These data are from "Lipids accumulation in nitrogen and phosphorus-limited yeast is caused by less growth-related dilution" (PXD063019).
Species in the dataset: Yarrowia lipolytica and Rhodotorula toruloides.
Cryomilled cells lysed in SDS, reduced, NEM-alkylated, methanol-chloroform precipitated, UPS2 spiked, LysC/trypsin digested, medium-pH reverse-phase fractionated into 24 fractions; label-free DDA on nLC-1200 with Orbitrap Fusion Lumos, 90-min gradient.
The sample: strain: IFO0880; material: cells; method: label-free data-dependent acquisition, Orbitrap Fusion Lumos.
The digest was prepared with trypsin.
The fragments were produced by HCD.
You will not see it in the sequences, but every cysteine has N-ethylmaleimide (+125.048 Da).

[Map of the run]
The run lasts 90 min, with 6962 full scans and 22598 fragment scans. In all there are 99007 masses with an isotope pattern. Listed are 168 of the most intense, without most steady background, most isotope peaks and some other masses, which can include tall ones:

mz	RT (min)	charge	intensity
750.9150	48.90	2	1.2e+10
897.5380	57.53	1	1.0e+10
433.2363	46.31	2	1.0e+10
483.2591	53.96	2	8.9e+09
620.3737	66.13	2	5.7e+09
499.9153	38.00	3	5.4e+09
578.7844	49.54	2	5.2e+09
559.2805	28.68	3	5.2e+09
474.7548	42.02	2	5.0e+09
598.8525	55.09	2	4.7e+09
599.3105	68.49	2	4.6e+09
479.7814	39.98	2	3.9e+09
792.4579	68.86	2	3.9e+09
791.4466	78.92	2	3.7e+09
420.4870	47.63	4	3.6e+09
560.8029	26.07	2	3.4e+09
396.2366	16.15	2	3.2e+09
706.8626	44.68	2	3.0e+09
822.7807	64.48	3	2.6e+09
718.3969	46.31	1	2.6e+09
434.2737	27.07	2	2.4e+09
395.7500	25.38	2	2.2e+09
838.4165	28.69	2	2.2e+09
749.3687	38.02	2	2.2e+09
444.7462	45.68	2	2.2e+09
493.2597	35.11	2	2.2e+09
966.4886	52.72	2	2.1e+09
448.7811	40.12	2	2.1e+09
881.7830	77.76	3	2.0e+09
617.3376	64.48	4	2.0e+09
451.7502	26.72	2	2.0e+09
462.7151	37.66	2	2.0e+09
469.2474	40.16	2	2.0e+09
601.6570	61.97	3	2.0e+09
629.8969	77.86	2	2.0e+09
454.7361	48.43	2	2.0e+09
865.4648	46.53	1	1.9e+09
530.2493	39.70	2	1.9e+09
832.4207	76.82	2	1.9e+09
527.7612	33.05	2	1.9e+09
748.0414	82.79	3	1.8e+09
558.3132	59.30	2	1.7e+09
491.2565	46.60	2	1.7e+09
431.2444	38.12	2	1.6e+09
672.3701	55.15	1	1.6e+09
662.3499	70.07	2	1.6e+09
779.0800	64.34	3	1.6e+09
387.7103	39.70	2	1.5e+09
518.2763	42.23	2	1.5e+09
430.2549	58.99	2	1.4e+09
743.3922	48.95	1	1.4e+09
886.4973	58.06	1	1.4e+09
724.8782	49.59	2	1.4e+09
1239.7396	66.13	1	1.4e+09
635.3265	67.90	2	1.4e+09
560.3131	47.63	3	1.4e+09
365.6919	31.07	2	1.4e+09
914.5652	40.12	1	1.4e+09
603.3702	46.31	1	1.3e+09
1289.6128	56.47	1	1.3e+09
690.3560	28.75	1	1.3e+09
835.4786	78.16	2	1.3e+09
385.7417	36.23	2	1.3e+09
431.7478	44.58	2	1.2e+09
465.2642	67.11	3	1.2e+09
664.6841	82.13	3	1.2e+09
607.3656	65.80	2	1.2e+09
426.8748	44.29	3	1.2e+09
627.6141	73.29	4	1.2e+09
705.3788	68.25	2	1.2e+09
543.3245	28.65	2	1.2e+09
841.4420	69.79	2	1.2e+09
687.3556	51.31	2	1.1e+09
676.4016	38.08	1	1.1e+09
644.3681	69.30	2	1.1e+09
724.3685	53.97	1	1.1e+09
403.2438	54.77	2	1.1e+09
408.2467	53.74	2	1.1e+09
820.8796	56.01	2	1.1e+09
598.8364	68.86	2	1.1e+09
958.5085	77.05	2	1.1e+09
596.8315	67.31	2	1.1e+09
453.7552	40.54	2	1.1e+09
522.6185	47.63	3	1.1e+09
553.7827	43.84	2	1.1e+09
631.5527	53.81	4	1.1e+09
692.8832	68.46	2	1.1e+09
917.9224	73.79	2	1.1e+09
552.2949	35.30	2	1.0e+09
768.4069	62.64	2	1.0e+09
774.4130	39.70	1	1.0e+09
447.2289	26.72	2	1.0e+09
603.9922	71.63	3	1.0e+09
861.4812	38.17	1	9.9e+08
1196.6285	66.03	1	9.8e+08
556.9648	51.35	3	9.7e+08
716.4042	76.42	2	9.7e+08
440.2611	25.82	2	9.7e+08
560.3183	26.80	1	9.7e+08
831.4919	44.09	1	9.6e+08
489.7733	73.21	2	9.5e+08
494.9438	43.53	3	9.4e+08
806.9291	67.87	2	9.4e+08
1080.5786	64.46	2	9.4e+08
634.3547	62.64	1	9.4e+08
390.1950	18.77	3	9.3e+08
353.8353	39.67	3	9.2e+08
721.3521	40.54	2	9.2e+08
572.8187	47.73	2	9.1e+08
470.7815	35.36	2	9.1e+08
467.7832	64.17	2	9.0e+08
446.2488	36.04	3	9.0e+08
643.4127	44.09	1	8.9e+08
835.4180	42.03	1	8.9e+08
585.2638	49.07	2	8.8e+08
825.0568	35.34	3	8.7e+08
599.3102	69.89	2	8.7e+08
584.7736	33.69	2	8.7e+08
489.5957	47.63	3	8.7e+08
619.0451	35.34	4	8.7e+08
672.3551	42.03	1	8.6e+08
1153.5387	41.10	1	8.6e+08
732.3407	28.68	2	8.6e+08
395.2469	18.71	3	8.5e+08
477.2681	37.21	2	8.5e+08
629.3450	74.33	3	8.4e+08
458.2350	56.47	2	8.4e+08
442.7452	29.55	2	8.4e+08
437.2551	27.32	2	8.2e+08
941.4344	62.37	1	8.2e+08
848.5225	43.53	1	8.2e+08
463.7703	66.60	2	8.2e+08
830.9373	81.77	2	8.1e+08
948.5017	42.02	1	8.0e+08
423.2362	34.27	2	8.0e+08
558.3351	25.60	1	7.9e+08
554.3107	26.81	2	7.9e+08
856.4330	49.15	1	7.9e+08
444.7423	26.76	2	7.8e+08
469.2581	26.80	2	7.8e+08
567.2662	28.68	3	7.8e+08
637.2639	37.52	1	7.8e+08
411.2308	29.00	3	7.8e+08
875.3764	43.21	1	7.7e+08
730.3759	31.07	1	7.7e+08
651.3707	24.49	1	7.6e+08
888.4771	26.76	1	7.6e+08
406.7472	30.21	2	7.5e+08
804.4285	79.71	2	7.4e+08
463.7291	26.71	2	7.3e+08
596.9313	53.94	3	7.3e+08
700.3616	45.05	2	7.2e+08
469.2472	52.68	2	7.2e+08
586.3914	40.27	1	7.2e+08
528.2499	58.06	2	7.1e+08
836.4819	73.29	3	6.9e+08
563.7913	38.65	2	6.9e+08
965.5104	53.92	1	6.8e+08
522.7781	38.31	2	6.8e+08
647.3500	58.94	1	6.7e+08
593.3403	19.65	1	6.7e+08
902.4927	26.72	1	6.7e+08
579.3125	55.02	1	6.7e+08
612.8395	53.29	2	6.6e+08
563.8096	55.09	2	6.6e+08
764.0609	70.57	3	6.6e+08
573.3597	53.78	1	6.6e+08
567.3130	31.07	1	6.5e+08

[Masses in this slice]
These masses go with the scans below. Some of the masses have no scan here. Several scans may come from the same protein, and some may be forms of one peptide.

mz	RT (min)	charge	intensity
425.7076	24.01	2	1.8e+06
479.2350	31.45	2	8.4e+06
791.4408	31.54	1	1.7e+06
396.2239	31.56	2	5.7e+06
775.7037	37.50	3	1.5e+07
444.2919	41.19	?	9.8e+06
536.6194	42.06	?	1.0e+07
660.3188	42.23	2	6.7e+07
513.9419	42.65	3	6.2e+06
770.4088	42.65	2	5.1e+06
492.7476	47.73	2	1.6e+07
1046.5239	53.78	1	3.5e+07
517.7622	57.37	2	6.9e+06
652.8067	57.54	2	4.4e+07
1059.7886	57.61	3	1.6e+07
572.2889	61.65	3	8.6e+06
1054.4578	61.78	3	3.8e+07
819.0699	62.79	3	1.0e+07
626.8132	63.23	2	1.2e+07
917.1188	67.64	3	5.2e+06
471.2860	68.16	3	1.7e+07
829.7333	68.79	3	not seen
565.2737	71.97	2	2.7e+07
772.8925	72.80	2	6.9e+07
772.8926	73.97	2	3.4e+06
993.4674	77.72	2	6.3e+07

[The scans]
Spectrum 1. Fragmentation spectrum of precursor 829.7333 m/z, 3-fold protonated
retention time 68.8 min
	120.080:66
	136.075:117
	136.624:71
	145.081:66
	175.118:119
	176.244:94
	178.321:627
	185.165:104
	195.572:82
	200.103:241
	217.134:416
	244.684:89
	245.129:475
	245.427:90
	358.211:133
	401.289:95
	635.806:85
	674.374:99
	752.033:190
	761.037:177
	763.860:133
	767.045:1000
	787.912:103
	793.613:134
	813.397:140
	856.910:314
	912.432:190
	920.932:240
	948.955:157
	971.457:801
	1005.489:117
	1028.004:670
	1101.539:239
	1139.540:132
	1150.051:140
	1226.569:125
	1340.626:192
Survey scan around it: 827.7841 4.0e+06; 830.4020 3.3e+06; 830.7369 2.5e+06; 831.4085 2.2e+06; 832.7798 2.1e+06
Top candidate: unassigned

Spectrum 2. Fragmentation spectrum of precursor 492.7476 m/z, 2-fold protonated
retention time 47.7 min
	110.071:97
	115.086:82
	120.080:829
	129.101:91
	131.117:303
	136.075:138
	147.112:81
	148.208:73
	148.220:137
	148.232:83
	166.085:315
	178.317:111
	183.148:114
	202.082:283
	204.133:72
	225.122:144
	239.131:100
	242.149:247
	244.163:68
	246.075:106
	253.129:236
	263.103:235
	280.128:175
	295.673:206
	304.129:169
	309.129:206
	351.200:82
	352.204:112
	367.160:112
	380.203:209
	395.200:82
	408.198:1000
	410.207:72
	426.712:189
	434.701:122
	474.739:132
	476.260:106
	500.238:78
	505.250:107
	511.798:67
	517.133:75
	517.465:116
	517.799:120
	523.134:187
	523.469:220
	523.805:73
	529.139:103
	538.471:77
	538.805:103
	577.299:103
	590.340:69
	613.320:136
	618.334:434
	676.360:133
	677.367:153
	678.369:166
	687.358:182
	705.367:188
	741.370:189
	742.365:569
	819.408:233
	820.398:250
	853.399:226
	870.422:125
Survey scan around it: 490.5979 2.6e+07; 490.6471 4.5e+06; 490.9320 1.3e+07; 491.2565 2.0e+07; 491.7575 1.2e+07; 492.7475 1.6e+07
Top candidate: GGHGVPISNF
Confidence: 0.99
From: Aspartyl proteinase (AAT19DRAFT_9950, A0A2T0A1H4)
Identified fragments:
- 166.085: y1
- 280.128: y2
- 367.160: y3
- 577.299: y5
- 676.360: y6
- 309.129: b4
- 408.198: b5
- 505.250: b6
- 253.129: b6^2
- 618.334: b7
- 705.367: b8
- 819.408: b9
- 410.207: b9^2
- 263.103: y2-NH3
- 687.358: b8-H2O
- 380.203: a5
- 590.340: a7
- 677.367: a8
- 202.082: internal SN
- 110.071: immonium H
- 120.080: immonium F

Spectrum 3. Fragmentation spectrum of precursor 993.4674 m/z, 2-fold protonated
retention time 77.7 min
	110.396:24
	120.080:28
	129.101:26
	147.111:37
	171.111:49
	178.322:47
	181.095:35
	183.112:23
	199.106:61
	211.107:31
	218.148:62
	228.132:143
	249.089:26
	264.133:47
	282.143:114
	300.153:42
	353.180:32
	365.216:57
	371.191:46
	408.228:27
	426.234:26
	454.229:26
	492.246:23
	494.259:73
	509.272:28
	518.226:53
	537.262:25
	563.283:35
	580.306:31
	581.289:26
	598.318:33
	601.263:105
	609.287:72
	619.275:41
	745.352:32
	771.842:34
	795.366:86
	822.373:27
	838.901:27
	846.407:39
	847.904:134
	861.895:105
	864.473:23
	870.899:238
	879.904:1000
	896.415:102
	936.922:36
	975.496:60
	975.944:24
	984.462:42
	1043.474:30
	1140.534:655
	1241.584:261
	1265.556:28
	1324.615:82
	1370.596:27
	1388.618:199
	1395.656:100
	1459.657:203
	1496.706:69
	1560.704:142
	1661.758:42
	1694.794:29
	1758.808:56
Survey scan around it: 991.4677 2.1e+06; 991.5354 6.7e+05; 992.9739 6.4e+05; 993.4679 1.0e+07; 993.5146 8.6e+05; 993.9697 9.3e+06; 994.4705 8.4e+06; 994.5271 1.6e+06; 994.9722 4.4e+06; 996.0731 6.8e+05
Top candidate: LNPTTAM(+15.99)TPFTWDEFAK
Confidence: 0.99
From: glycine dehydrogenase (aminomethyl-transferring) (AAT19DRAFT_10205, A0A2T0A010)
Identified fragments:
- 147.111: y1
- 218.148: y2
- 365.216: y3
- 494.259: y4
- 609.287: y5
- 795.366: y6
- 896.415: y7
- 1043.474: y8
- 1140.534: y9
- 1241.584: y10
- 1388.618: y11
- 1459.657: y12
- 1560.704: y13
- 1661.758: y14
- 1758.808: y15
- 879.904: y15^2
- 936.922: y16^2
- 228.132: b2
- 426.234: b4
- 598.318: b6
- 745.352: b7
- 846.407: b8
- 129.101: y1-H2O
- 1324.615: y11-CH4SO
- 1370.596: y11-H2O
- 1395.656: y12-CH4SO
- 1496.706: y13-CH4SO
- 771.842: y13-H2O^2
- 822.373: y14-H2O^2
- 1694.794: y15-CH4SO
- 847.904: y15-CH4SO^2
- 870.899: y15-H2O^2
- 211.107: b2-NH3
- 408.228: b4-H2O
- 509.272: b5-H2O
- 580.306: b6-H2O
- 581.289: b6-NH3
- 984.462: parent-H2O^2
- 171.111: internal PT-CO
- 181.095: internal PT-H2O
- 199.106: internal PT
- 249.089: internal M(+15.99)T
- 282.143: internal PTT-H2O
- 300.153: internal PTT
- 371.191: internal PTTA
- 518.226: internal PTTAM(+15.99)
- 619.275: internal PTTAM(+15.99)T
- 120.080: immonium F

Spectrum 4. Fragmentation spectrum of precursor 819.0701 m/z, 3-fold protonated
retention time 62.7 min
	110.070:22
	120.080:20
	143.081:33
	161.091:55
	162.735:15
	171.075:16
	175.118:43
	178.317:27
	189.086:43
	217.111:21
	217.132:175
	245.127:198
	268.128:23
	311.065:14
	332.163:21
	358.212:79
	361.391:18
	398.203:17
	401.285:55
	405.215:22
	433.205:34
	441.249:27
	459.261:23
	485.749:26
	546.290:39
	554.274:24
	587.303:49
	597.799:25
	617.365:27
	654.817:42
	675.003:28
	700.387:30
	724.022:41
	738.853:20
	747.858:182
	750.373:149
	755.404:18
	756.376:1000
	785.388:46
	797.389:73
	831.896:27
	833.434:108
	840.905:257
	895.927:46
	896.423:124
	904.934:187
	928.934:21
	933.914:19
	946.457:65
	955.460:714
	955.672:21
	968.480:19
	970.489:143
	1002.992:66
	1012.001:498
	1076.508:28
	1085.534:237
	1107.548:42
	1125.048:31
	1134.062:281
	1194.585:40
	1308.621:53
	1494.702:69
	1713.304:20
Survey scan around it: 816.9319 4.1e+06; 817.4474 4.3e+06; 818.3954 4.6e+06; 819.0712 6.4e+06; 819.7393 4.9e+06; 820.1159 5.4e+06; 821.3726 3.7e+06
Top candidate: TSPFLTQSVWNSHHSETDLIR
Confidence: 0.99
From: glycine dehydrogenase (aminomethyl-transferring) (AAT19DRAFT_10205, A0A2T0A010)
Identified fragments:
- 175.118: y1
- 401.285: y3
- 617.365: y5
- 833.434: y7
- 970.489: y8
- 485.749: y8^2
- 1107.548: y9
- 554.274: y9^2
- 1194.585: y10
- 597.799: y10^2
- 1308.621: y11
- 654.817: y11^2
- 1494.702: y12
- 747.858: y12^2
- 797.389: y13^2
- 840.905: y14^2
- 904.934: y15^2
- 955.460: y16^2
- 1012.001: y17^2
- 1085.534: y18^2
- 724.022: y18^3
- 1134.062: y19^2
- 756.376: y19^3
- 785.388: y20^3
- 189.086: b2
- 433.205: b4
- 546.290: b5
- 738.853: y12-H2O^2
- 831.896: y14-H2O^2
- 895.927: y15-H2O^2
- 896.423: y15-NH3^2
- 946.457: y16-H2O^2
- 1002.992: y17-H2O^2
- 1125.048: y19-H2O^2
- 171.075: b2-H2O
- 268.128: b3-H2O
- 161.091: a2
- 217.132: internal PF-CO
- 245.127: internal PF
- 358.212: internal PFL
- 459.261: internal PFLT
- 110.070: immonium H
- 120.080: immonium F

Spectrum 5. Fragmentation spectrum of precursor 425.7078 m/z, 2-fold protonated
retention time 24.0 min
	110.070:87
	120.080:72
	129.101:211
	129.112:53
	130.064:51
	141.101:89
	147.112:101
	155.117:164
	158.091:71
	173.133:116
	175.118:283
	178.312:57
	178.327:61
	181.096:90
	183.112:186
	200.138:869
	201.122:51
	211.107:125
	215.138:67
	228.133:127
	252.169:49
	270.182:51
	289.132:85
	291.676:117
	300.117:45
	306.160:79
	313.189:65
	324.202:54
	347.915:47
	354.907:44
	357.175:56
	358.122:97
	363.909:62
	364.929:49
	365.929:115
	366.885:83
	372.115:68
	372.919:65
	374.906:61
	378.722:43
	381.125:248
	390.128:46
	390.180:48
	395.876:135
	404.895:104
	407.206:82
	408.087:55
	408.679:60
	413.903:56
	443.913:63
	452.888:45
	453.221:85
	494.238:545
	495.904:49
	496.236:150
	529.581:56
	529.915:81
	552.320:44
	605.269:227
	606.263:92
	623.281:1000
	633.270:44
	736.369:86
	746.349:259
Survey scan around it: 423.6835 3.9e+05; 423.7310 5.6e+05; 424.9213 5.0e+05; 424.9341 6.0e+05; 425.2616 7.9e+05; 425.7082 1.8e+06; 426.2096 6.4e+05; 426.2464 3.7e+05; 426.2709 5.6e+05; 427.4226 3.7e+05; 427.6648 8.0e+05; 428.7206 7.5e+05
Top candidate: NLESTMR
Confidence: 0.98
From: Exocyst complex protein EXO70 (FGENESH: predicted gene_3.555, A0A0K3CBH8)
Identified fragments:
- 175.118: y1
- 306.160: y2
- 407.206: y3
- 494.238: y4
- 623.281: y5
- 736.369: y6
- 228.133: b2
- 357.175: b3
- 158.091: y1-NH3
- 289.132: y2-NH3
- 390.180: y3-NH3
- 605.269: y5-H2O
- 606.263: y5-NH3
- 211.107: b2-NH3
- 200.138: a2
- 129.112: immonium R

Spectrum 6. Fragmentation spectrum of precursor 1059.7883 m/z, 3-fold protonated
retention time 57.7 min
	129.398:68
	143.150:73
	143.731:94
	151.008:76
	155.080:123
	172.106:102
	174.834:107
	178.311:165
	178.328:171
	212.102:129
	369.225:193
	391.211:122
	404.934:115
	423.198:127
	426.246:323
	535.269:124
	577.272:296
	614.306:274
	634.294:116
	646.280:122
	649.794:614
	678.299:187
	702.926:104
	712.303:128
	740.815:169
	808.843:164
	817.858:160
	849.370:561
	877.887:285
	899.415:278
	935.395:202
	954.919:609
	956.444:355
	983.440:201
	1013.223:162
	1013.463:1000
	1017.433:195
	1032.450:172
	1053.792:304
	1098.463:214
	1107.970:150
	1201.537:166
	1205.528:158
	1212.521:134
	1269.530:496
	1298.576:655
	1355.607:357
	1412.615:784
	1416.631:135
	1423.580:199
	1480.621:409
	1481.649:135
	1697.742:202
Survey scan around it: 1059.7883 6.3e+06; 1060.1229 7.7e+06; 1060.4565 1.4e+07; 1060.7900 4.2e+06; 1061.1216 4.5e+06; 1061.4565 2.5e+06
Top candidate: RSFGEGPGM(+15.99)YGGGPGGPGMGGPGMGGPGMGMGPPR
Confidence: 0.99
From: U1 small nuclear ribonucleoprotein 70 kDa (FGENESH: predicted gene_15.42, A0A0K3CR10)
Identified fragments:
- 369.225: y3
- 426.246: y4
- 614.306: y6
- 899.415: y9
- 956.444: y10
- 1013.463: y11
- 1201.537: y13
- 1298.576: y14
- 649.794: y14^2
- 1355.607: y15
- 678.299: y15^2
- 1412.615: y16
- 1697.742: y19
- 849.370: y19^2
- 877.887: y20^2
- 954.919: y22^2
- 983.440: y23^2
- 391.211: b3
- 577.272: b5
- 634.294: b6
- 935.395: b9
- 1098.463: b10
- 1212.521: b12
- 1269.530: b13
- 1423.580: b15
- 712.303: b15^2
- 1480.621: b16
- 740.815: b16^2
- 817.858: b18^2
- 1017.433: b23^2
- 1205.528: b13-CH4SO
- 1416.631: b16-CH4SO
- 808.843: b18-H2O^2
- 1053.792: parent-H2O^3
- 155.080: internal GP
- 212.102: internal GPG

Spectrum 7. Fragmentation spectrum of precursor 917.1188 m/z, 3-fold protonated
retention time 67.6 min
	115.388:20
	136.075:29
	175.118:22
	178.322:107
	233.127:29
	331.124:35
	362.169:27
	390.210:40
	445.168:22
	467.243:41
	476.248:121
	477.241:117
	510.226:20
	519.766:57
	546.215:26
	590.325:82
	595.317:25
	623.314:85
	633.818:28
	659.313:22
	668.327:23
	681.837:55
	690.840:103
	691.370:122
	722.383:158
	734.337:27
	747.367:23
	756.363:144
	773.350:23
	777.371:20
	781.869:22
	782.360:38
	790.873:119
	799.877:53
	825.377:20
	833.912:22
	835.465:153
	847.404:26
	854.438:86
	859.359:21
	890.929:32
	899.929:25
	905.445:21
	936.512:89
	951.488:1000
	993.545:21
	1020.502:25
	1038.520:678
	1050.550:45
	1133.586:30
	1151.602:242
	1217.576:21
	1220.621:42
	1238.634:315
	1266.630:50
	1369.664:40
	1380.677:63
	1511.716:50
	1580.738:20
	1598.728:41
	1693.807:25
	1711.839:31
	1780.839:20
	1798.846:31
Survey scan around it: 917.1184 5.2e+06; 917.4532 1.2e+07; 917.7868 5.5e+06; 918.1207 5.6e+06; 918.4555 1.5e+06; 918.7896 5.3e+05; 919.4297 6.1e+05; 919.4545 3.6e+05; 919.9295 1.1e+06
Top candidate: LGESHVVLTGGTDNMSLSPYTLSGASR
Confidence: 0.99
From: Thiolase, N-terminal domain-domain containing protein (AAT19DRAFT_8885, A0A2T0AIH1)
Identified fragments:
- 175.118: y1
- 390.210: y4
- 477.241: y5
- 590.325: y6
- 691.370: y7
- 854.438: y8
- 951.488: y9
- 476.248: y9^2
- 1038.520: y10
- 519.766: y10^2
- 1238.634: y12
- 1369.664: y13
- 623.314: b6
- 722.383: b7
- 835.465: b8
- 936.512: b9
- 993.545: b10
- 1050.550: b11
- 1151.602: b12
- 1266.630: b13
- 633.818: b13^2
- 1380.677: b14
- 690.840: b14^2
- 1511.716: b15
- 756.363: b15^2
- 1598.728: b16
- 799.877: b16^2
- 1711.839: b17
- 1798.846: b18
- 899.929: b18^2
- 467.243: y9-H2O^2
- 1020.502: y10-H2O
- 1220.621: y12-H2O
- 1133.586: b12-H2O
- 681.837: b14-H2O^2
- 1580.738: b16-H2O
- 790.873: b16-H2O^2
- 1693.807: b17-H2O
- 847.404: b17-H2O^2
- 1780.839: b18-H2O
- 890.929: b18-H2O^2
- 595.317: a6
- 331.124: internal TDN
- 362.169: internal PYT
- 136.075: immonium Y

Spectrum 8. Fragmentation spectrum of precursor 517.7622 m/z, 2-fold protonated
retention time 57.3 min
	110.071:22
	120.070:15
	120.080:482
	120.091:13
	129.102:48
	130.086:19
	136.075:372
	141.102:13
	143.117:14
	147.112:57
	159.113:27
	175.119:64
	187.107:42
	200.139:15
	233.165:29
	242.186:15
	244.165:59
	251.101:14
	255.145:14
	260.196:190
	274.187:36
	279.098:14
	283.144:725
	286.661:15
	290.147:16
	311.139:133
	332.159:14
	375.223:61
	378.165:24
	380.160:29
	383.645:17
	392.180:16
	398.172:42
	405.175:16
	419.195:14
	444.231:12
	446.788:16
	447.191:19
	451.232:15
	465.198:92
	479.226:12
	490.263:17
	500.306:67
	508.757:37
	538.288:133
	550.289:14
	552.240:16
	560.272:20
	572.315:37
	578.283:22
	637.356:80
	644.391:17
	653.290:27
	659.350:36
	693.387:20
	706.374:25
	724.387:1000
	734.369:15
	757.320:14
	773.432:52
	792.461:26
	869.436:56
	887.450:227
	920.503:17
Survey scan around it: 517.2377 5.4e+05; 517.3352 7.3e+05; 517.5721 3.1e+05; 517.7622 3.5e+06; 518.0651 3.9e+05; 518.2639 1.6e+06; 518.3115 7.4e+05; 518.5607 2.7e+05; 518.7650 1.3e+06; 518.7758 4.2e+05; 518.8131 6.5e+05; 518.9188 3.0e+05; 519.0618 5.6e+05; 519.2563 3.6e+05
Top candidate: FYSVYDLK
Confidence: 0.99
From: Aspartyl proteinase (AAT19DRAFT_9950, A0A2T0A1H4)
Identified fragments:
- 147.112: y1
- 260.196: y2
- 375.223: y3
- 538.288: y4
- 637.356: y5
- 724.387: y6
- 887.450: y7
- 444.231: y7^2
- 311.139: b2
- 398.172: b3
- 129.102: y1-H2O
- 130.086: y1-NH3
- 242.186: y2-H2O
- 706.374: y6-H2O
- 869.436: y7-H2O
- 380.160: b3-H2O
- 479.226: b4-H2O
- 757.320: b6-H2O
- 283.144: a2
- 508.757: parent-H2O^2
- 159.113: internal SV-CO
- 187.107: internal SV
- 251.101: internal YS
- 279.098: internal YD
- 378.165: internal VYD
- 392.180: internal YDL
- 465.198: internal SVYD
- 120.080: immonium F
- 136.075: immonium Y

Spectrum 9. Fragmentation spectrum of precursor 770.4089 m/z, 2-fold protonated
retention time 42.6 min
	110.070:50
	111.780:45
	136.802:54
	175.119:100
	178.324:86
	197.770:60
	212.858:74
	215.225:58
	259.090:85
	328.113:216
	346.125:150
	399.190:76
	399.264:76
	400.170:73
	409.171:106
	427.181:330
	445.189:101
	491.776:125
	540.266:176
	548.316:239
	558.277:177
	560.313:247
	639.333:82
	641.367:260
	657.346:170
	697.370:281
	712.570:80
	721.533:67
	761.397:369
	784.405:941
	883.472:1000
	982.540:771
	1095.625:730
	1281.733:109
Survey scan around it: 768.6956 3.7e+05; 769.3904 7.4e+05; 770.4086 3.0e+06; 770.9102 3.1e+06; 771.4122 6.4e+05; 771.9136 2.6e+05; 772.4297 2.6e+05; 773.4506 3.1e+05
Top candidate: EESVLVVSHGNTLR
Confidence: 0.99
From: Phosphoglycerate mutase (AAT19DRAFT_12393, A0A2T0AG61)
Identified fragments:
- 175.119: y1
- 560.313: y5
- 697.370: y6
- 784.405: y7
- 883.472: y8
- 982.540: y9
- 491.776: y9^2
- 1095.625: y10
- 548.316: y10^2
- 1281.733: y12
- 641.367: y12^2
- 259.090: b2
- 346.125: b3
- 445.189: b4
- 558.277: b5
- 657.346: b6
- 328.113: b3-H2O
- 427.181: b4-H2O
- 540.266: b5-H2O
- 639.333: b6-H2O
- 761.397: parent-H2O^2
- 110.070: immonium H

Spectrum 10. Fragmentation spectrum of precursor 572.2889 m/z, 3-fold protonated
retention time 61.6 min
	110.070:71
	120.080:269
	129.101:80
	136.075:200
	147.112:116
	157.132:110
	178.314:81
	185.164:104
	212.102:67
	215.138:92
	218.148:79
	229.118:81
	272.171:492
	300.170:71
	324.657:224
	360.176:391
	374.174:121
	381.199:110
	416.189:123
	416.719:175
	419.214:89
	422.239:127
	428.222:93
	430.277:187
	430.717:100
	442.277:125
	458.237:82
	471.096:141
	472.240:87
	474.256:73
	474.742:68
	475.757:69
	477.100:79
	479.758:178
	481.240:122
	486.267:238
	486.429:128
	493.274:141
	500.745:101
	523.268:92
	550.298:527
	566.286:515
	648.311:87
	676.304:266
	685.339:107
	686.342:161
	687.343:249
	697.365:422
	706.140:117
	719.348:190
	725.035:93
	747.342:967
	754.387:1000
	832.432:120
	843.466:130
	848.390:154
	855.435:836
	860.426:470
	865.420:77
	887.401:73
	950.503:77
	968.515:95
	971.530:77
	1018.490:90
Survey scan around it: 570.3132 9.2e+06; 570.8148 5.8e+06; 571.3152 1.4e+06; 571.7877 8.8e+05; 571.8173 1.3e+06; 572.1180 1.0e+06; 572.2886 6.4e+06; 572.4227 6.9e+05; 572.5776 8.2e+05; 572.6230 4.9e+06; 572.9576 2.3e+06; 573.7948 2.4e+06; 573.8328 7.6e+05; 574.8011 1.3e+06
Top candidate: GSRDPYALTGFGAGFAK
Confidence: 0.99
From: Golgi-body localization protein domain-domain containing protein (FGENESH: predicted gene_14.17, A0A0K3CTQ6)
Identified fragments:
- 147.112: y1
- 218.148: y2
- 422.239: y4
- 493.274: y5
- 550.298: y6
- 697.365: y7
- 754.387: y8
- 855.435: y9
- 428.222: y9^2
- 968.515: y10
- 416.189: b4
- 676.304: b6
- 747.342: b7
- 374.174: b7^2
- 860.426: b8
- 430.717: b8^2
- 481.240: b9^2
- 1018.490: b10
- 129.101: y1-H2O
- 419.214: y9-H2O^2
- 950.503: y10-H2O
- 475.757: y10-H2O^2
- 472.240: b9-H2O^2
- 500.745: b10-H2O^2
- 648.311: a6
- 719.348: a7
- 832.432: a8
- 566.286: parent-H2O^3
- 215.138: internal LT
- 120.080: immonium F
- 136.075: immonium Y

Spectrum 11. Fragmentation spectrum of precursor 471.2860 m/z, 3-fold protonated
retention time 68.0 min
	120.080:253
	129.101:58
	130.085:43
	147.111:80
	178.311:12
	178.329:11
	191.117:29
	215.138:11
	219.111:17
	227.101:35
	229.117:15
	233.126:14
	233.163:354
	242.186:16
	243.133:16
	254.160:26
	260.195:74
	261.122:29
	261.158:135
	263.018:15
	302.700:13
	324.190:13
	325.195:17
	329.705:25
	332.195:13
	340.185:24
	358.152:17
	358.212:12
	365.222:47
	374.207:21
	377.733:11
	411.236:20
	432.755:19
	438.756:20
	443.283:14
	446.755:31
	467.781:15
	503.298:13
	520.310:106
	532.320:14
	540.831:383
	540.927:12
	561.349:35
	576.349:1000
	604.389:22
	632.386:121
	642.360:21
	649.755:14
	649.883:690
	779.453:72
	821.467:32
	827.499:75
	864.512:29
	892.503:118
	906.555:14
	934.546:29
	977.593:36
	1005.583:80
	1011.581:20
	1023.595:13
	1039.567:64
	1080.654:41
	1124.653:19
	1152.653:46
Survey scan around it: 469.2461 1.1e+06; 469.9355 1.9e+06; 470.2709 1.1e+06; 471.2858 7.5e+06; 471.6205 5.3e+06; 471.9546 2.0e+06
Top candidate: LFAPRPPLPYLK
Confidence: 0.99
From: U1 small nuclear ribonucleoprotein 70 kDa (FGENESH: predicted gene_15.42, A0A0K3CR10)
Identified fragments:
- 147.111: y1
- 260.195: y2
- 520.310: y4
- 827.499: y7
- 1080.654: y9
- 540.831: y9^2
- 576.349: y10^2
- 649.883: y11^2
- 261.158: b2
- 332.195: b3
- 779.453: b7
- 1152.653: b10
- 129.101: y1-H2O
- 130.085: y1-NH3
- 242.186: y2-H2O
- 532.320: y9-NH3^2
- 411.236: b4-H2O
- 233.163: a2
- 1124.653: a10
- 191.117: internal FA-CO
- 219.111: internal FA
- 233.126: internal PY-CO
- 254.160: internal PR
- 261.122: internal PY
- 325.195: internal APR
- 374.207: internal LPY
- 561.349: internal PRPPL
- 120.080: immonium F

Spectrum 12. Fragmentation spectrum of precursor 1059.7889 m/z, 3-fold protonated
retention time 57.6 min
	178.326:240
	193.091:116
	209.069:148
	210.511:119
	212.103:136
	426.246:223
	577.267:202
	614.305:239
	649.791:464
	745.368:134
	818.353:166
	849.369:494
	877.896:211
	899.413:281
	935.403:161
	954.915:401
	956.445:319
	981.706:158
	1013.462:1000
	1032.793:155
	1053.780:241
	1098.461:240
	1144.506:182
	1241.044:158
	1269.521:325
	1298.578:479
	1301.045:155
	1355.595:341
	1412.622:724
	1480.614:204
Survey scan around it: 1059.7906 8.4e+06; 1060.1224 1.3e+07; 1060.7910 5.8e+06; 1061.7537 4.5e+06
Same precursor as scan 6 and at about the same time. Shared peaks include that scan's y10, y11, y14, y14^2, y15, y16, y19^2 and y22^2.
Top candidate: RSFGEGPGM(+15.99)YGGGPGGPGMGGPGMGGPGMGMGPPR
Confidence: 0.90
From: U1 small nuclear ribonucleoprotein 70 kDa (FGENESH: predicted gene_15.42, A0A0K3CR10)
Identified fragments:
- 426.246: y4
- 614.305: y6
- 899.413: y9
- 956.445: y10
- 1013.462: y11
- 1144.506: y12
- 1298.578: y14
- 649.791: y14^2
- 1355.595: y15
- 1412.622: y16
- 849.369: y19^2
- 954.915: y22^2
- 1301.045: y30^2
- 577.267: b5
- 935.403: b9
- 1098.461: b10
- 1269.521: b13
- 1480.614: b16
- 1053.780: parent-H2O^3
- 212.103: internal GPG

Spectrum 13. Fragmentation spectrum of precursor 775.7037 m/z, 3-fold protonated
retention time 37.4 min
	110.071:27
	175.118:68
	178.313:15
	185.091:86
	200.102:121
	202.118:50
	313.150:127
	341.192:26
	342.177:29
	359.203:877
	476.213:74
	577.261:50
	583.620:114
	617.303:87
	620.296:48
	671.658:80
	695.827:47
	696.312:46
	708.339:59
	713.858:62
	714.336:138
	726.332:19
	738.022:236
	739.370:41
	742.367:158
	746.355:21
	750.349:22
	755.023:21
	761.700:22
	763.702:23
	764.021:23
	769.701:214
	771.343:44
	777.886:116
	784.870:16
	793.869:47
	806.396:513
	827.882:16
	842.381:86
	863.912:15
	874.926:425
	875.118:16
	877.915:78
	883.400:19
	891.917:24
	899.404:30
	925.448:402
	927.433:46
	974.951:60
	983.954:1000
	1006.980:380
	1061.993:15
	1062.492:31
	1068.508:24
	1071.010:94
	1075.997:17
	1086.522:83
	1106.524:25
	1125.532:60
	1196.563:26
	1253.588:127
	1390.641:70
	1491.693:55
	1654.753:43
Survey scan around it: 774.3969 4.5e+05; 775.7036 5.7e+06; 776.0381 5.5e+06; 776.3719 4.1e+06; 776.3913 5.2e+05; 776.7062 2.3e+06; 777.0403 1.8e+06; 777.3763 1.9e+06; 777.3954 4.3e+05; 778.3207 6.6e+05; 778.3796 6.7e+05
Top candidate: (+42.01)-AAQYTHGAGPSRPYSPAPDPSR
Confidence: 0.99
From: Proteophosphoglycan 5 (FGENESH: predicted gene_11.165, A0A0K3CLJ9)
Identified fragments:
- 175.118: y1
- 359.203: y3
- 739.370: y7
- 1086.522: y10
- 713.858: y13^2
- 742.367: y14^2
- 777.886: y15^2
- 806.396: y16^2
- 874.926: y17^2
- 925.448: y18^2
- 1006.980: y19^2
- 671.658: y19^3
- 1071.010: y20^2
- 1106.524: y21^2
- 738.022: y21^3
- 185.091: b2
- 313.150: b3
- 476.213: b4
- 577.261: b5
- 771.343: b7
- 842.381: b8
- 899.404: b9
- 620.296: b12^2
- 750.349: b14^2
- 793.869: b15^2
- 877.915: b17^2
- 983.954: b19^2
- 1075.997: b21^2
- 341.192: y3-H2O
- 342.177: y3-NH3
- 1068.508: y10-H2O
- 1062.492: y20-NH3^2
- 696.312: b6-H2O
- 784.870: b15-H2O^2
- 974.951: b19-H2O^2
- 769.701: parent-H2O^3
- 200.102: internal AQ
- 110.071: immonium H

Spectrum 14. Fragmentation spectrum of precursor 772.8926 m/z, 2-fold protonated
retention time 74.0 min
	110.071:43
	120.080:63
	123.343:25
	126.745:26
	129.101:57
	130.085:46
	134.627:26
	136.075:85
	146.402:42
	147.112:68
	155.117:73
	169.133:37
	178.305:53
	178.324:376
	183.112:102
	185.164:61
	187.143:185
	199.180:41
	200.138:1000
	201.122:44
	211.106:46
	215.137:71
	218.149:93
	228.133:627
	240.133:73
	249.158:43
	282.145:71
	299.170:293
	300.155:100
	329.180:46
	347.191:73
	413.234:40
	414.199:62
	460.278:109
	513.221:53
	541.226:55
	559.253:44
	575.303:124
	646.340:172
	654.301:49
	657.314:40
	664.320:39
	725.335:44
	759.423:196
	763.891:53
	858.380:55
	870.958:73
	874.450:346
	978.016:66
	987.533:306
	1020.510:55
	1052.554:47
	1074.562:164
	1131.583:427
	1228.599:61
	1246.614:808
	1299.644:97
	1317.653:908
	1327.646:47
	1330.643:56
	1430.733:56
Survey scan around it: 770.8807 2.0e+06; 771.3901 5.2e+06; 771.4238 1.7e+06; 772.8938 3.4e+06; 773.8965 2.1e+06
Top candidate: NLADGSLDLADLEAK
Confidence: 0.99
From: glycine dehydrogenase (aminomethyl-transferring) (AAT19DRAFT_10205, A0A2T0A010)
Identified fragments:
- 147.112: y1
- 218.149: y2
- 347.191: y3
- 460.278: y4
- 575.303: y5
- 646.340: y6
- 759.423: y7
- 874.450: y8
- 987.533: y9
- 1074.562: y10
- 1131.583: y11
- 1246.614: y12
- 1317.653: y13
- 1430.733: y14
- 228.133: b2
- 299.170: b3
- 414.199: b4
- 1327.646: b13
- 129.101: y1-H2O
- 130.085: y1-NH3
- 201.122: y2-NH3
- 329.180: y3-H2O
- 1228.599: y12-H2O
- 1299.644: y13-H2O
- 211.106: b2-NH3
- 282.145: b3-NH3
- 541.226: b6-NH3
- 654.301: b7-NH3
- 200.138: a2
- 763.891: parent-H2O^2
- 300.155: internal LAD

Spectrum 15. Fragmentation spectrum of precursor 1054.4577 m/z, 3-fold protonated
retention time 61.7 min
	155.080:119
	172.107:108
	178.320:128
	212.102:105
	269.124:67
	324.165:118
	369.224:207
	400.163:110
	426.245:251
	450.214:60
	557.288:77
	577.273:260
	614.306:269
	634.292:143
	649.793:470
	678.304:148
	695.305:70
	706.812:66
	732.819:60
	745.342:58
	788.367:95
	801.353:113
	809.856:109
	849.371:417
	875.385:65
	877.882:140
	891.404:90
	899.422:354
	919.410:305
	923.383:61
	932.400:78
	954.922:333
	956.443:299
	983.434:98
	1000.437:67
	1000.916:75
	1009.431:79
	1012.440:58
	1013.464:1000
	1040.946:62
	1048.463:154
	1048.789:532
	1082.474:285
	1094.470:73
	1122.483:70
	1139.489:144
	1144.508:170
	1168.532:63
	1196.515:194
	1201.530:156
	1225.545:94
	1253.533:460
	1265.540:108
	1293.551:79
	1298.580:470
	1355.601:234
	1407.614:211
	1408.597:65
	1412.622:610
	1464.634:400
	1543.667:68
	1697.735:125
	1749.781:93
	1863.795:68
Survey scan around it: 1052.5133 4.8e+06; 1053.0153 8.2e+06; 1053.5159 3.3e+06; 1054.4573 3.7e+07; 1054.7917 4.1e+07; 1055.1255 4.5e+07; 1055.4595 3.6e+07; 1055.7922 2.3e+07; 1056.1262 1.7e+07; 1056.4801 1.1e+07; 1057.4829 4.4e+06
Against scan 6, the neutral mass is about 15.99 Da lighter. The peaks in common include that scan's y15, y15^2, y16, y19, y19^2, y20^2, y22^2 and y23^2. Shifted by that mass: that scan's b9 to 919.410, b10 to 1082.474, b12 to 1196.515, b13 to 1253.533, b15 to 1407.614.
Top candidate: RSFGEGPGMYGGGPGGPGMGGPGMGGPGMGMGPPR
Confidence: 0.99
From: U1 small nuclear ribonucleoprotein 70 kDa (FGENESH: predicted gene_15.42, A0A0K3CR10)
Identified fragments:
- 369.224: y3
- 426.245: y4
- 557.288: y5
- 614.306: y6
- 745.342: y7
- 899.422: y9
- 450.214: y9^2
- 956.443: y10
- 1013.464: y11
- 1144.508: y12
- 1201.530: y13
- 1298.580: y14
- 649.793: y14^2
- 1355.601: y15
- 678.304: y15^2
- 1412.622: y16
- 706.812: y16^2
- 1543.667: y17
- 1697.735: y19
- 849.371: y19^2
- 877.882: y20^2
- 954.922: y22^2
- 983.434: y23^2
- 577.273: b5
- 634.292: b6
- 788.367: b8
- 919.410: b9
- 1082.474: b10
- 1139.489: b11
- 1196.515: b12
- 1253.533: b13
- 1407.614: b15
- 1464.634: b16
- 732.819: b16^2
- 809.856: b18^2
- 875.385: b19^2
- 1863.795: b21
- 932.400: b21^2
- 1009.431: b23^2
- 695.305: b15-H2O^2
- 801.353: b18-NH3^2
- 923.383: b21-H2O^2
- 1000.437: b23-H2O^2
- 1000.916: b23-NH3^2
- 1094.470: b25-H2O^2
- 1265.540: b29-H2O^2
- 1225.545: a13
- 1048.463: parent-H2O^3
- 1048.789: parent-NH3^3
- 155.080: internal GP
- 212.102: internal GPG
- 269.124: internal GGGP
- 400.163: internal PGMGG

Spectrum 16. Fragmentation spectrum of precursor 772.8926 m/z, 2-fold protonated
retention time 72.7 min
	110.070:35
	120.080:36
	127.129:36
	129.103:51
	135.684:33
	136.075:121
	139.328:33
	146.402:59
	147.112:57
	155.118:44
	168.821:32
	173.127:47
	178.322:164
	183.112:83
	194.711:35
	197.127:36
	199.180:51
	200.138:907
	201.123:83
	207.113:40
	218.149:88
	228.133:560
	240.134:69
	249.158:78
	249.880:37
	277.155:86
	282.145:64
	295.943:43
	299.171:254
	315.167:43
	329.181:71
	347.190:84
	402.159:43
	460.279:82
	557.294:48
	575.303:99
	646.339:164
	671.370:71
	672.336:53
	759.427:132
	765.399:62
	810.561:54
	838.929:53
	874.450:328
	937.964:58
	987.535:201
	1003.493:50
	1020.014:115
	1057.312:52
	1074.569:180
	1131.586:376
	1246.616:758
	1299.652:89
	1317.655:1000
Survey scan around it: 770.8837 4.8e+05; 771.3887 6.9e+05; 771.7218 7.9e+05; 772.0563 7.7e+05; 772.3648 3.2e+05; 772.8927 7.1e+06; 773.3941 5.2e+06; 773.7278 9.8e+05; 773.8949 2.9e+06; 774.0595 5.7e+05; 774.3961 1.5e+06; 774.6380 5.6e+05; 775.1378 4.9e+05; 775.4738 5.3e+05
The same precursor as scan 14. Shared peaks include scan 14's y6, y7, y8, y9, y10, y11, y12 and y13.
Top candidate: NLADGSLDLADLEAK
Confidence: 0.99
From: glycine dehydrogenase (aminomethyl-transferring) (AAT19DRAFT_10205, A0A2T0A010)
Identified fragments:
- 147.112: y1
- 218.149: y2
- 347.190: y3
- 460.279: y4
- 575.303: y5
- 646.339: y6
- 759.427: y7
- 874.450: y8
- 987.535: y9
- 1074.569: y10
- 1131.586: y11
- 1246.616: y12
- 1317.655: y13
- 228.133: b2
- 299.171: b3
- 129.103: y1-H2O
- 201.123: y2-NH3
- 329.181: y3-H2O
- 557.294: y5-H2O
- 1299.652: y13-H2O
- 282.145: b3-NH3
- 200.138: a2

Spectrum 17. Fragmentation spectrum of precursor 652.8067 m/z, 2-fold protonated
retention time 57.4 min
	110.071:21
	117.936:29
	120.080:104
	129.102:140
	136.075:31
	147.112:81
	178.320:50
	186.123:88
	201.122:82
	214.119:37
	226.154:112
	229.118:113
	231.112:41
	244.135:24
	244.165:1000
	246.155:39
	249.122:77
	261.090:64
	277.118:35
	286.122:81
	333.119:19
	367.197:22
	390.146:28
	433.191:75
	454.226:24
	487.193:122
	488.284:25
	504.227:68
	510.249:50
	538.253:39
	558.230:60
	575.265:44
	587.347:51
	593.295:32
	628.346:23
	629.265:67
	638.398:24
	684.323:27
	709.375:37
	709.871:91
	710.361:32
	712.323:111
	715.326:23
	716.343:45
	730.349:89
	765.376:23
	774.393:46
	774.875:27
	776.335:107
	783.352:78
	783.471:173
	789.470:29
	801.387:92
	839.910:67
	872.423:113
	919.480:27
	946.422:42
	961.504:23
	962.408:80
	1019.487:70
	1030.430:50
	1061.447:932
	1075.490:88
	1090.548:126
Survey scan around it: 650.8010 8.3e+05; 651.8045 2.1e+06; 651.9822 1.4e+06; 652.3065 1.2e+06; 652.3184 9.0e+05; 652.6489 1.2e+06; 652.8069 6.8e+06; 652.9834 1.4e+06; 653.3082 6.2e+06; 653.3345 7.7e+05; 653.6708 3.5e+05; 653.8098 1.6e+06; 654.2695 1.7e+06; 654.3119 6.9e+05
Top candidate: not identified

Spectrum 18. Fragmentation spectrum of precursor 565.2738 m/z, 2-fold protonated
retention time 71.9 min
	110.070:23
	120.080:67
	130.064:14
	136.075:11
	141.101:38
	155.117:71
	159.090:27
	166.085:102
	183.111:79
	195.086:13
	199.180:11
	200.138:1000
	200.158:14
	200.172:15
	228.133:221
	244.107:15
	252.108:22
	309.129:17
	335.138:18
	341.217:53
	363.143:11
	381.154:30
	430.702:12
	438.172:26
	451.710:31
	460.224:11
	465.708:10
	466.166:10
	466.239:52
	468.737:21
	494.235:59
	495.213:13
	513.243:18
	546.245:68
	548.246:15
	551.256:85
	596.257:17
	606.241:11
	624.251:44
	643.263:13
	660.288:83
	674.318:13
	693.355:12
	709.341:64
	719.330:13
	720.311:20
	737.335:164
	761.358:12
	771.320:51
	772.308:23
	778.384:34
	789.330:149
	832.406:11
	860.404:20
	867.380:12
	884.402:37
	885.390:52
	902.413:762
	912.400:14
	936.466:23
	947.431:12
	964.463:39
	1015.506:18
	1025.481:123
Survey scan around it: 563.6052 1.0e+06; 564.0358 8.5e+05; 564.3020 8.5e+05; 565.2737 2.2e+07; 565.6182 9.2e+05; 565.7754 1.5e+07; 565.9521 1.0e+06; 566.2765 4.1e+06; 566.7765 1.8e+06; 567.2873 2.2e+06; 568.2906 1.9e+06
Top candidate: NILENHGWF
Confidence: 0.99
From: glycine dehydrogenase (aminomethyl-transferring) (AAT19DRAFT_10205, A0A2T0A010)
Identified fragments:
- 166.085: y1
- 546.245: y4
- 660.288: y5
- 789.330: y6
- 902.413: y7
- 451.710: y7^2
- 1015.506: y8
- 228.133: b2
- 341.217: b3
- 778.384: b7
- 964.463: b8
- 643.263: y5-NH3
- 771.320: y6-H2O
- 772.308: y6-NH3
- 884.402: y7-H2O
- 885.390: y7-NH3
- 761.358: b7-NH3
- 947.431: b8-NH3
- 200.138: a2
- 936.466: a8
- 195.086: internal HG
- 244.107: internal GW
- 252.108: internal NH
- 309.129: internal NHG
- 363.143: internal ENH-H2O
- 381.154: internal ENH
- 438.172: internal ENHG
- 494.235: internal LENH
- 110.070: immonium H
- 120.080: immonium F
- 159.090: immonium W

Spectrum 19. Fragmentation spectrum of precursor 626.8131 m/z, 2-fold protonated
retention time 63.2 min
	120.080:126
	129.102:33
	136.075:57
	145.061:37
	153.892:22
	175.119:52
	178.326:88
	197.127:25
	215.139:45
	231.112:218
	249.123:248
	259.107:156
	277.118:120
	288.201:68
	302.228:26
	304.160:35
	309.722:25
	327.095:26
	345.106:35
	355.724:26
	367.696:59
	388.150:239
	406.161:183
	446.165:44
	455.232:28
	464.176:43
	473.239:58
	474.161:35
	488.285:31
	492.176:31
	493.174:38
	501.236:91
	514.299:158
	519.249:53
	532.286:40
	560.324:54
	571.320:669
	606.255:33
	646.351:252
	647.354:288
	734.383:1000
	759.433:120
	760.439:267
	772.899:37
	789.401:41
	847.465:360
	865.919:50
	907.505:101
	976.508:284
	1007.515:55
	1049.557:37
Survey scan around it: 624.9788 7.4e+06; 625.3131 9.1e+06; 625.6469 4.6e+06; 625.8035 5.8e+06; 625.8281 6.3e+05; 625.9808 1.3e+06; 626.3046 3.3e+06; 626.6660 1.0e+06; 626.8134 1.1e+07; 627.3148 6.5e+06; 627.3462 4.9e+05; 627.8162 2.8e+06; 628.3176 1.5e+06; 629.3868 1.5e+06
Top candidate: EFEIYGPIER
Confidence: 0.99
From: U1 small nuclear ribonucleoprotein 70 kDa (FGENESH: predicted gene_15.42, A0A0K3CR10)
Identified fragments:
- 175.119: y1
- 304.160: y2
- 514.299: y4
- 571.320: y5
- 734.383: y6
- 367.696: y6^2
- 847.465: y7
- 976.508: y8
- 277.118: b2
- 406.161: b3
- 519.249: b4
- 259.107: b2-H2O
- 388.150: b3-H2O
- 501.236: b4-H2O
- 249.123: a2
- 120.080: immonium F
- 136.075: immonium Y

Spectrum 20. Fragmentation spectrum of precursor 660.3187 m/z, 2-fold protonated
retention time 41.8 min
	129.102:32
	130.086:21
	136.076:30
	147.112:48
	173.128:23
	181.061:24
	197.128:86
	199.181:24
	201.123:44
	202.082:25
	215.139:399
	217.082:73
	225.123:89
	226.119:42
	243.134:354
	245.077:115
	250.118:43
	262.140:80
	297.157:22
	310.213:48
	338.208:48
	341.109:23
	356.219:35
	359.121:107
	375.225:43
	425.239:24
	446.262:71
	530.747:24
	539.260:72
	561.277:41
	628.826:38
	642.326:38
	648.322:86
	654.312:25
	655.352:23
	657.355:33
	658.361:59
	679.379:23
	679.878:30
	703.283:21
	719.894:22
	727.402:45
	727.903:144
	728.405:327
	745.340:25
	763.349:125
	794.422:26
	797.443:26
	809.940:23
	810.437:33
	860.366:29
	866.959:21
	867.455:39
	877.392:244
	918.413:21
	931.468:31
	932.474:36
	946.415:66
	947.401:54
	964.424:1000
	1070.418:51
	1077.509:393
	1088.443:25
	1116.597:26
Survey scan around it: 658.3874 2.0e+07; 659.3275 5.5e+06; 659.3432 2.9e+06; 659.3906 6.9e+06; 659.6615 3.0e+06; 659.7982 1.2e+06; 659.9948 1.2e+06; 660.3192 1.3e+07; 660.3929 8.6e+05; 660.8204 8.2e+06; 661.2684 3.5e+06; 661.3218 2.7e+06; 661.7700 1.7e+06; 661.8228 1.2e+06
Top candidate: not identified

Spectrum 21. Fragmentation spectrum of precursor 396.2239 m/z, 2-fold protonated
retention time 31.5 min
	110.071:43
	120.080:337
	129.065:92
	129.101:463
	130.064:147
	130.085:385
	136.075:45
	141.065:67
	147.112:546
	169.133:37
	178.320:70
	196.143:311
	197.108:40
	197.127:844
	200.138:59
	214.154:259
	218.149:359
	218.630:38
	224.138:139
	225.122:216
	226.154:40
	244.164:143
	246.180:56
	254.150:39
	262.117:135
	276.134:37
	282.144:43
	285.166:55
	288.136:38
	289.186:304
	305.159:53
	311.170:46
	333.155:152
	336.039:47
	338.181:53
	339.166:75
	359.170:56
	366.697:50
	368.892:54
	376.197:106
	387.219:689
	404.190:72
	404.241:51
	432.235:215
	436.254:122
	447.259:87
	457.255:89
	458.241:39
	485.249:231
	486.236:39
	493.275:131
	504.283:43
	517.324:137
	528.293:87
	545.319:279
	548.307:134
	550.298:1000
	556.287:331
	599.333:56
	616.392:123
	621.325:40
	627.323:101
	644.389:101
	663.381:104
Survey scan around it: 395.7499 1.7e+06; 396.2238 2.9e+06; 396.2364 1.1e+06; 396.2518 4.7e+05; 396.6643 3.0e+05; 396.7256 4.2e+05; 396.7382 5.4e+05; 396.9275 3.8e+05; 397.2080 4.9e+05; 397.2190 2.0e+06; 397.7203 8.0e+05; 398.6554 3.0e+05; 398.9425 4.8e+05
Top candidate: QLGGFAAK
Confidence: 0.99
From: Thiolase, N-terminal domain-domain containing protein (AAT19DRAFT_8885, A0A2T0AIH1)
Identified fragments:
- 147.112: y1
- 218.149: y2
- 289.186: y3
- 436.254: y4
- 218.630: y4^2
- 493.275: y5
- 550.298: y6
- 663.381: y7
- 129.101: y1-H2O
- 130.085: y1-NH3
- 200.138: y2-H2O
- 224.138: b2-H2O
- 225.122: b2-NH3
- 282.144: b3-NH3
- 338.181: b4-H2O
- 339.166: b4-NH3
- 485.249: b5-H2O
- 486.236: b5-NH3
- 556.287: b6-H2O
- 627.323: b7-H2O
- 214.154: a2
- 387.219: parent-H2O^2
- 262.117: internal GGF
- 276.134: internal GFA
- 333.155: internal GGFA
- 120.080: immonium F

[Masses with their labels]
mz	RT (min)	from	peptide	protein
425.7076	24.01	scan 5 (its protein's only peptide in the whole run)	NLESTMR	Exocyst complex protein EXO70 (A0A0K3CBH8) (rests on one peptide)
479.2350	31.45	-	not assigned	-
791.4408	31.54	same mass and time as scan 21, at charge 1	QLGGFAAK	Thiolase, N-terminal domain-domain containing protein (A0A2T0AIH1)
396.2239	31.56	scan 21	QLGGFAAK	Thiolase, N-terminal domain-domain containing protein (A0A2T0AIH1)
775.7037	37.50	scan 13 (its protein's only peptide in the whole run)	(+42.01)-AAQYTHGAGPSRPYSPAPDPSR	Proteophosphoglycan 5 (A0A0K3CLJ9) (rests on one peptide)
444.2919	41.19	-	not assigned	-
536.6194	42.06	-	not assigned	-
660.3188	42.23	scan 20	not assigned	-
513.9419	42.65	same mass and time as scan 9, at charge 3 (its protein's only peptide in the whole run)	EESVLVVSHGNTLR	Phosphoglycerate mutase (A0A2T0AG61) (rests on one peptide)
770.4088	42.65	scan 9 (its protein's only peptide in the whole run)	EESVLVVSHGNTLR	Phosphoglycerate mutase (A0A2T0AG61) (rests on one peptide)
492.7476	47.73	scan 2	GGHGVPISNF	Aspartyl proteinase (A0A2T0A1H4)
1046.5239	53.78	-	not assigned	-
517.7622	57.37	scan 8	FYSVYDLK	Aspartyl proteinase (A0A2T0A1H4)
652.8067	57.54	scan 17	not assigned	-
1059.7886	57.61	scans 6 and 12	RSFGEGPGM(+15.99)YGGGPGGPGMGGPGMGGPGMGMGPPR	U1 small nuclear ribonucleoprotein 70 kDa (A0A0K3CR10)
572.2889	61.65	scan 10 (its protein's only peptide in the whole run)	GSRDPYALTGFGAGFAK	Golgi-body localization protein domain-domain containing protein (A0A0K3CTQ6) (rests on one peptide)
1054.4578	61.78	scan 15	RSFGEGPGMYGGGPGGPGMGGPGMGGPGMGMGPPR	U1 small nuclear ribonucleoprotein 70 kDa (A0A0K3CR10)
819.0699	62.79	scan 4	TSPFLTQSVWNSHHSETDLIR	glycine dehydrogenase (aminomethyl-transferring) (A0A2T0A010)
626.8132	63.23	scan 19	EFEIYGPIER	U1 small nuclear ribonucleoprotein 70 kDa (A0A0K3CR10)
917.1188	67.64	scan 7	LGESHVVLTGGTDNMSLSPYTLSGASR	Thiolase, N-terminal domain-domain containing protein (A0A2T0AIH1)
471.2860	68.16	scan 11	LFAPRPPLPYLK	U1 small nuclear ribonucleoprotein 70 kDa (A0A0K3CR10)
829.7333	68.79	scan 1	not assigned	-
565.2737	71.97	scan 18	NILENHGWF	glycine dehydrogenase (aminomethyl-transferring) (A0A2T0A010)
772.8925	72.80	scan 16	NLADGSLDLADLEAK	glycine dehydrogenase (aminomethyl-transferring) (A0A2T0A010)
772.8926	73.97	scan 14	NLADGSLDLADLEAK	glycine dehydrogenase (aminomethyl-transferring) (A0A2T0A010)
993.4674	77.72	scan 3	LNPTTAM(+15.99)TPFTWDEFAK	glycine dehydrogenase (aminomethyl-transferring) (A0A2T0A010)

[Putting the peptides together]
- Scans 2 and 8: 2 peptides of Aspartyl proteinase (AAT19DRAFT_9950, A0A2T0A1H4). These scans cover residues 89-98 and 396-403 of its 413 residues.
- Scans 3, 4, 14, 16 and 18: 4 peptides of glycine dehydrogenase (aminomethyl-transferring) (AAT19DRAFT_10205, A0A2T0A010). These scans cover residues 157-165, 568-588, 614-630 and 722-736 of its 1061 residues.
- Scans 6, 11, 12, 15 and 19: 3 peptides of U1 small nuclear ribonucleoprotein 70 kDa (FGENESH: predicted gene_15.42, A0A0K3CR10). These scans cover residues 14-25, 225-234 and 428-462 of its 475 residues.
- Scans 7 and 21: 2 peptides of Thiolase, N-terminal domain-domain containing protein (AAT19DRAFT_8885, A0A2T0AIH1). These scans cover residues 28-35 and 104-130 of its 397 residues.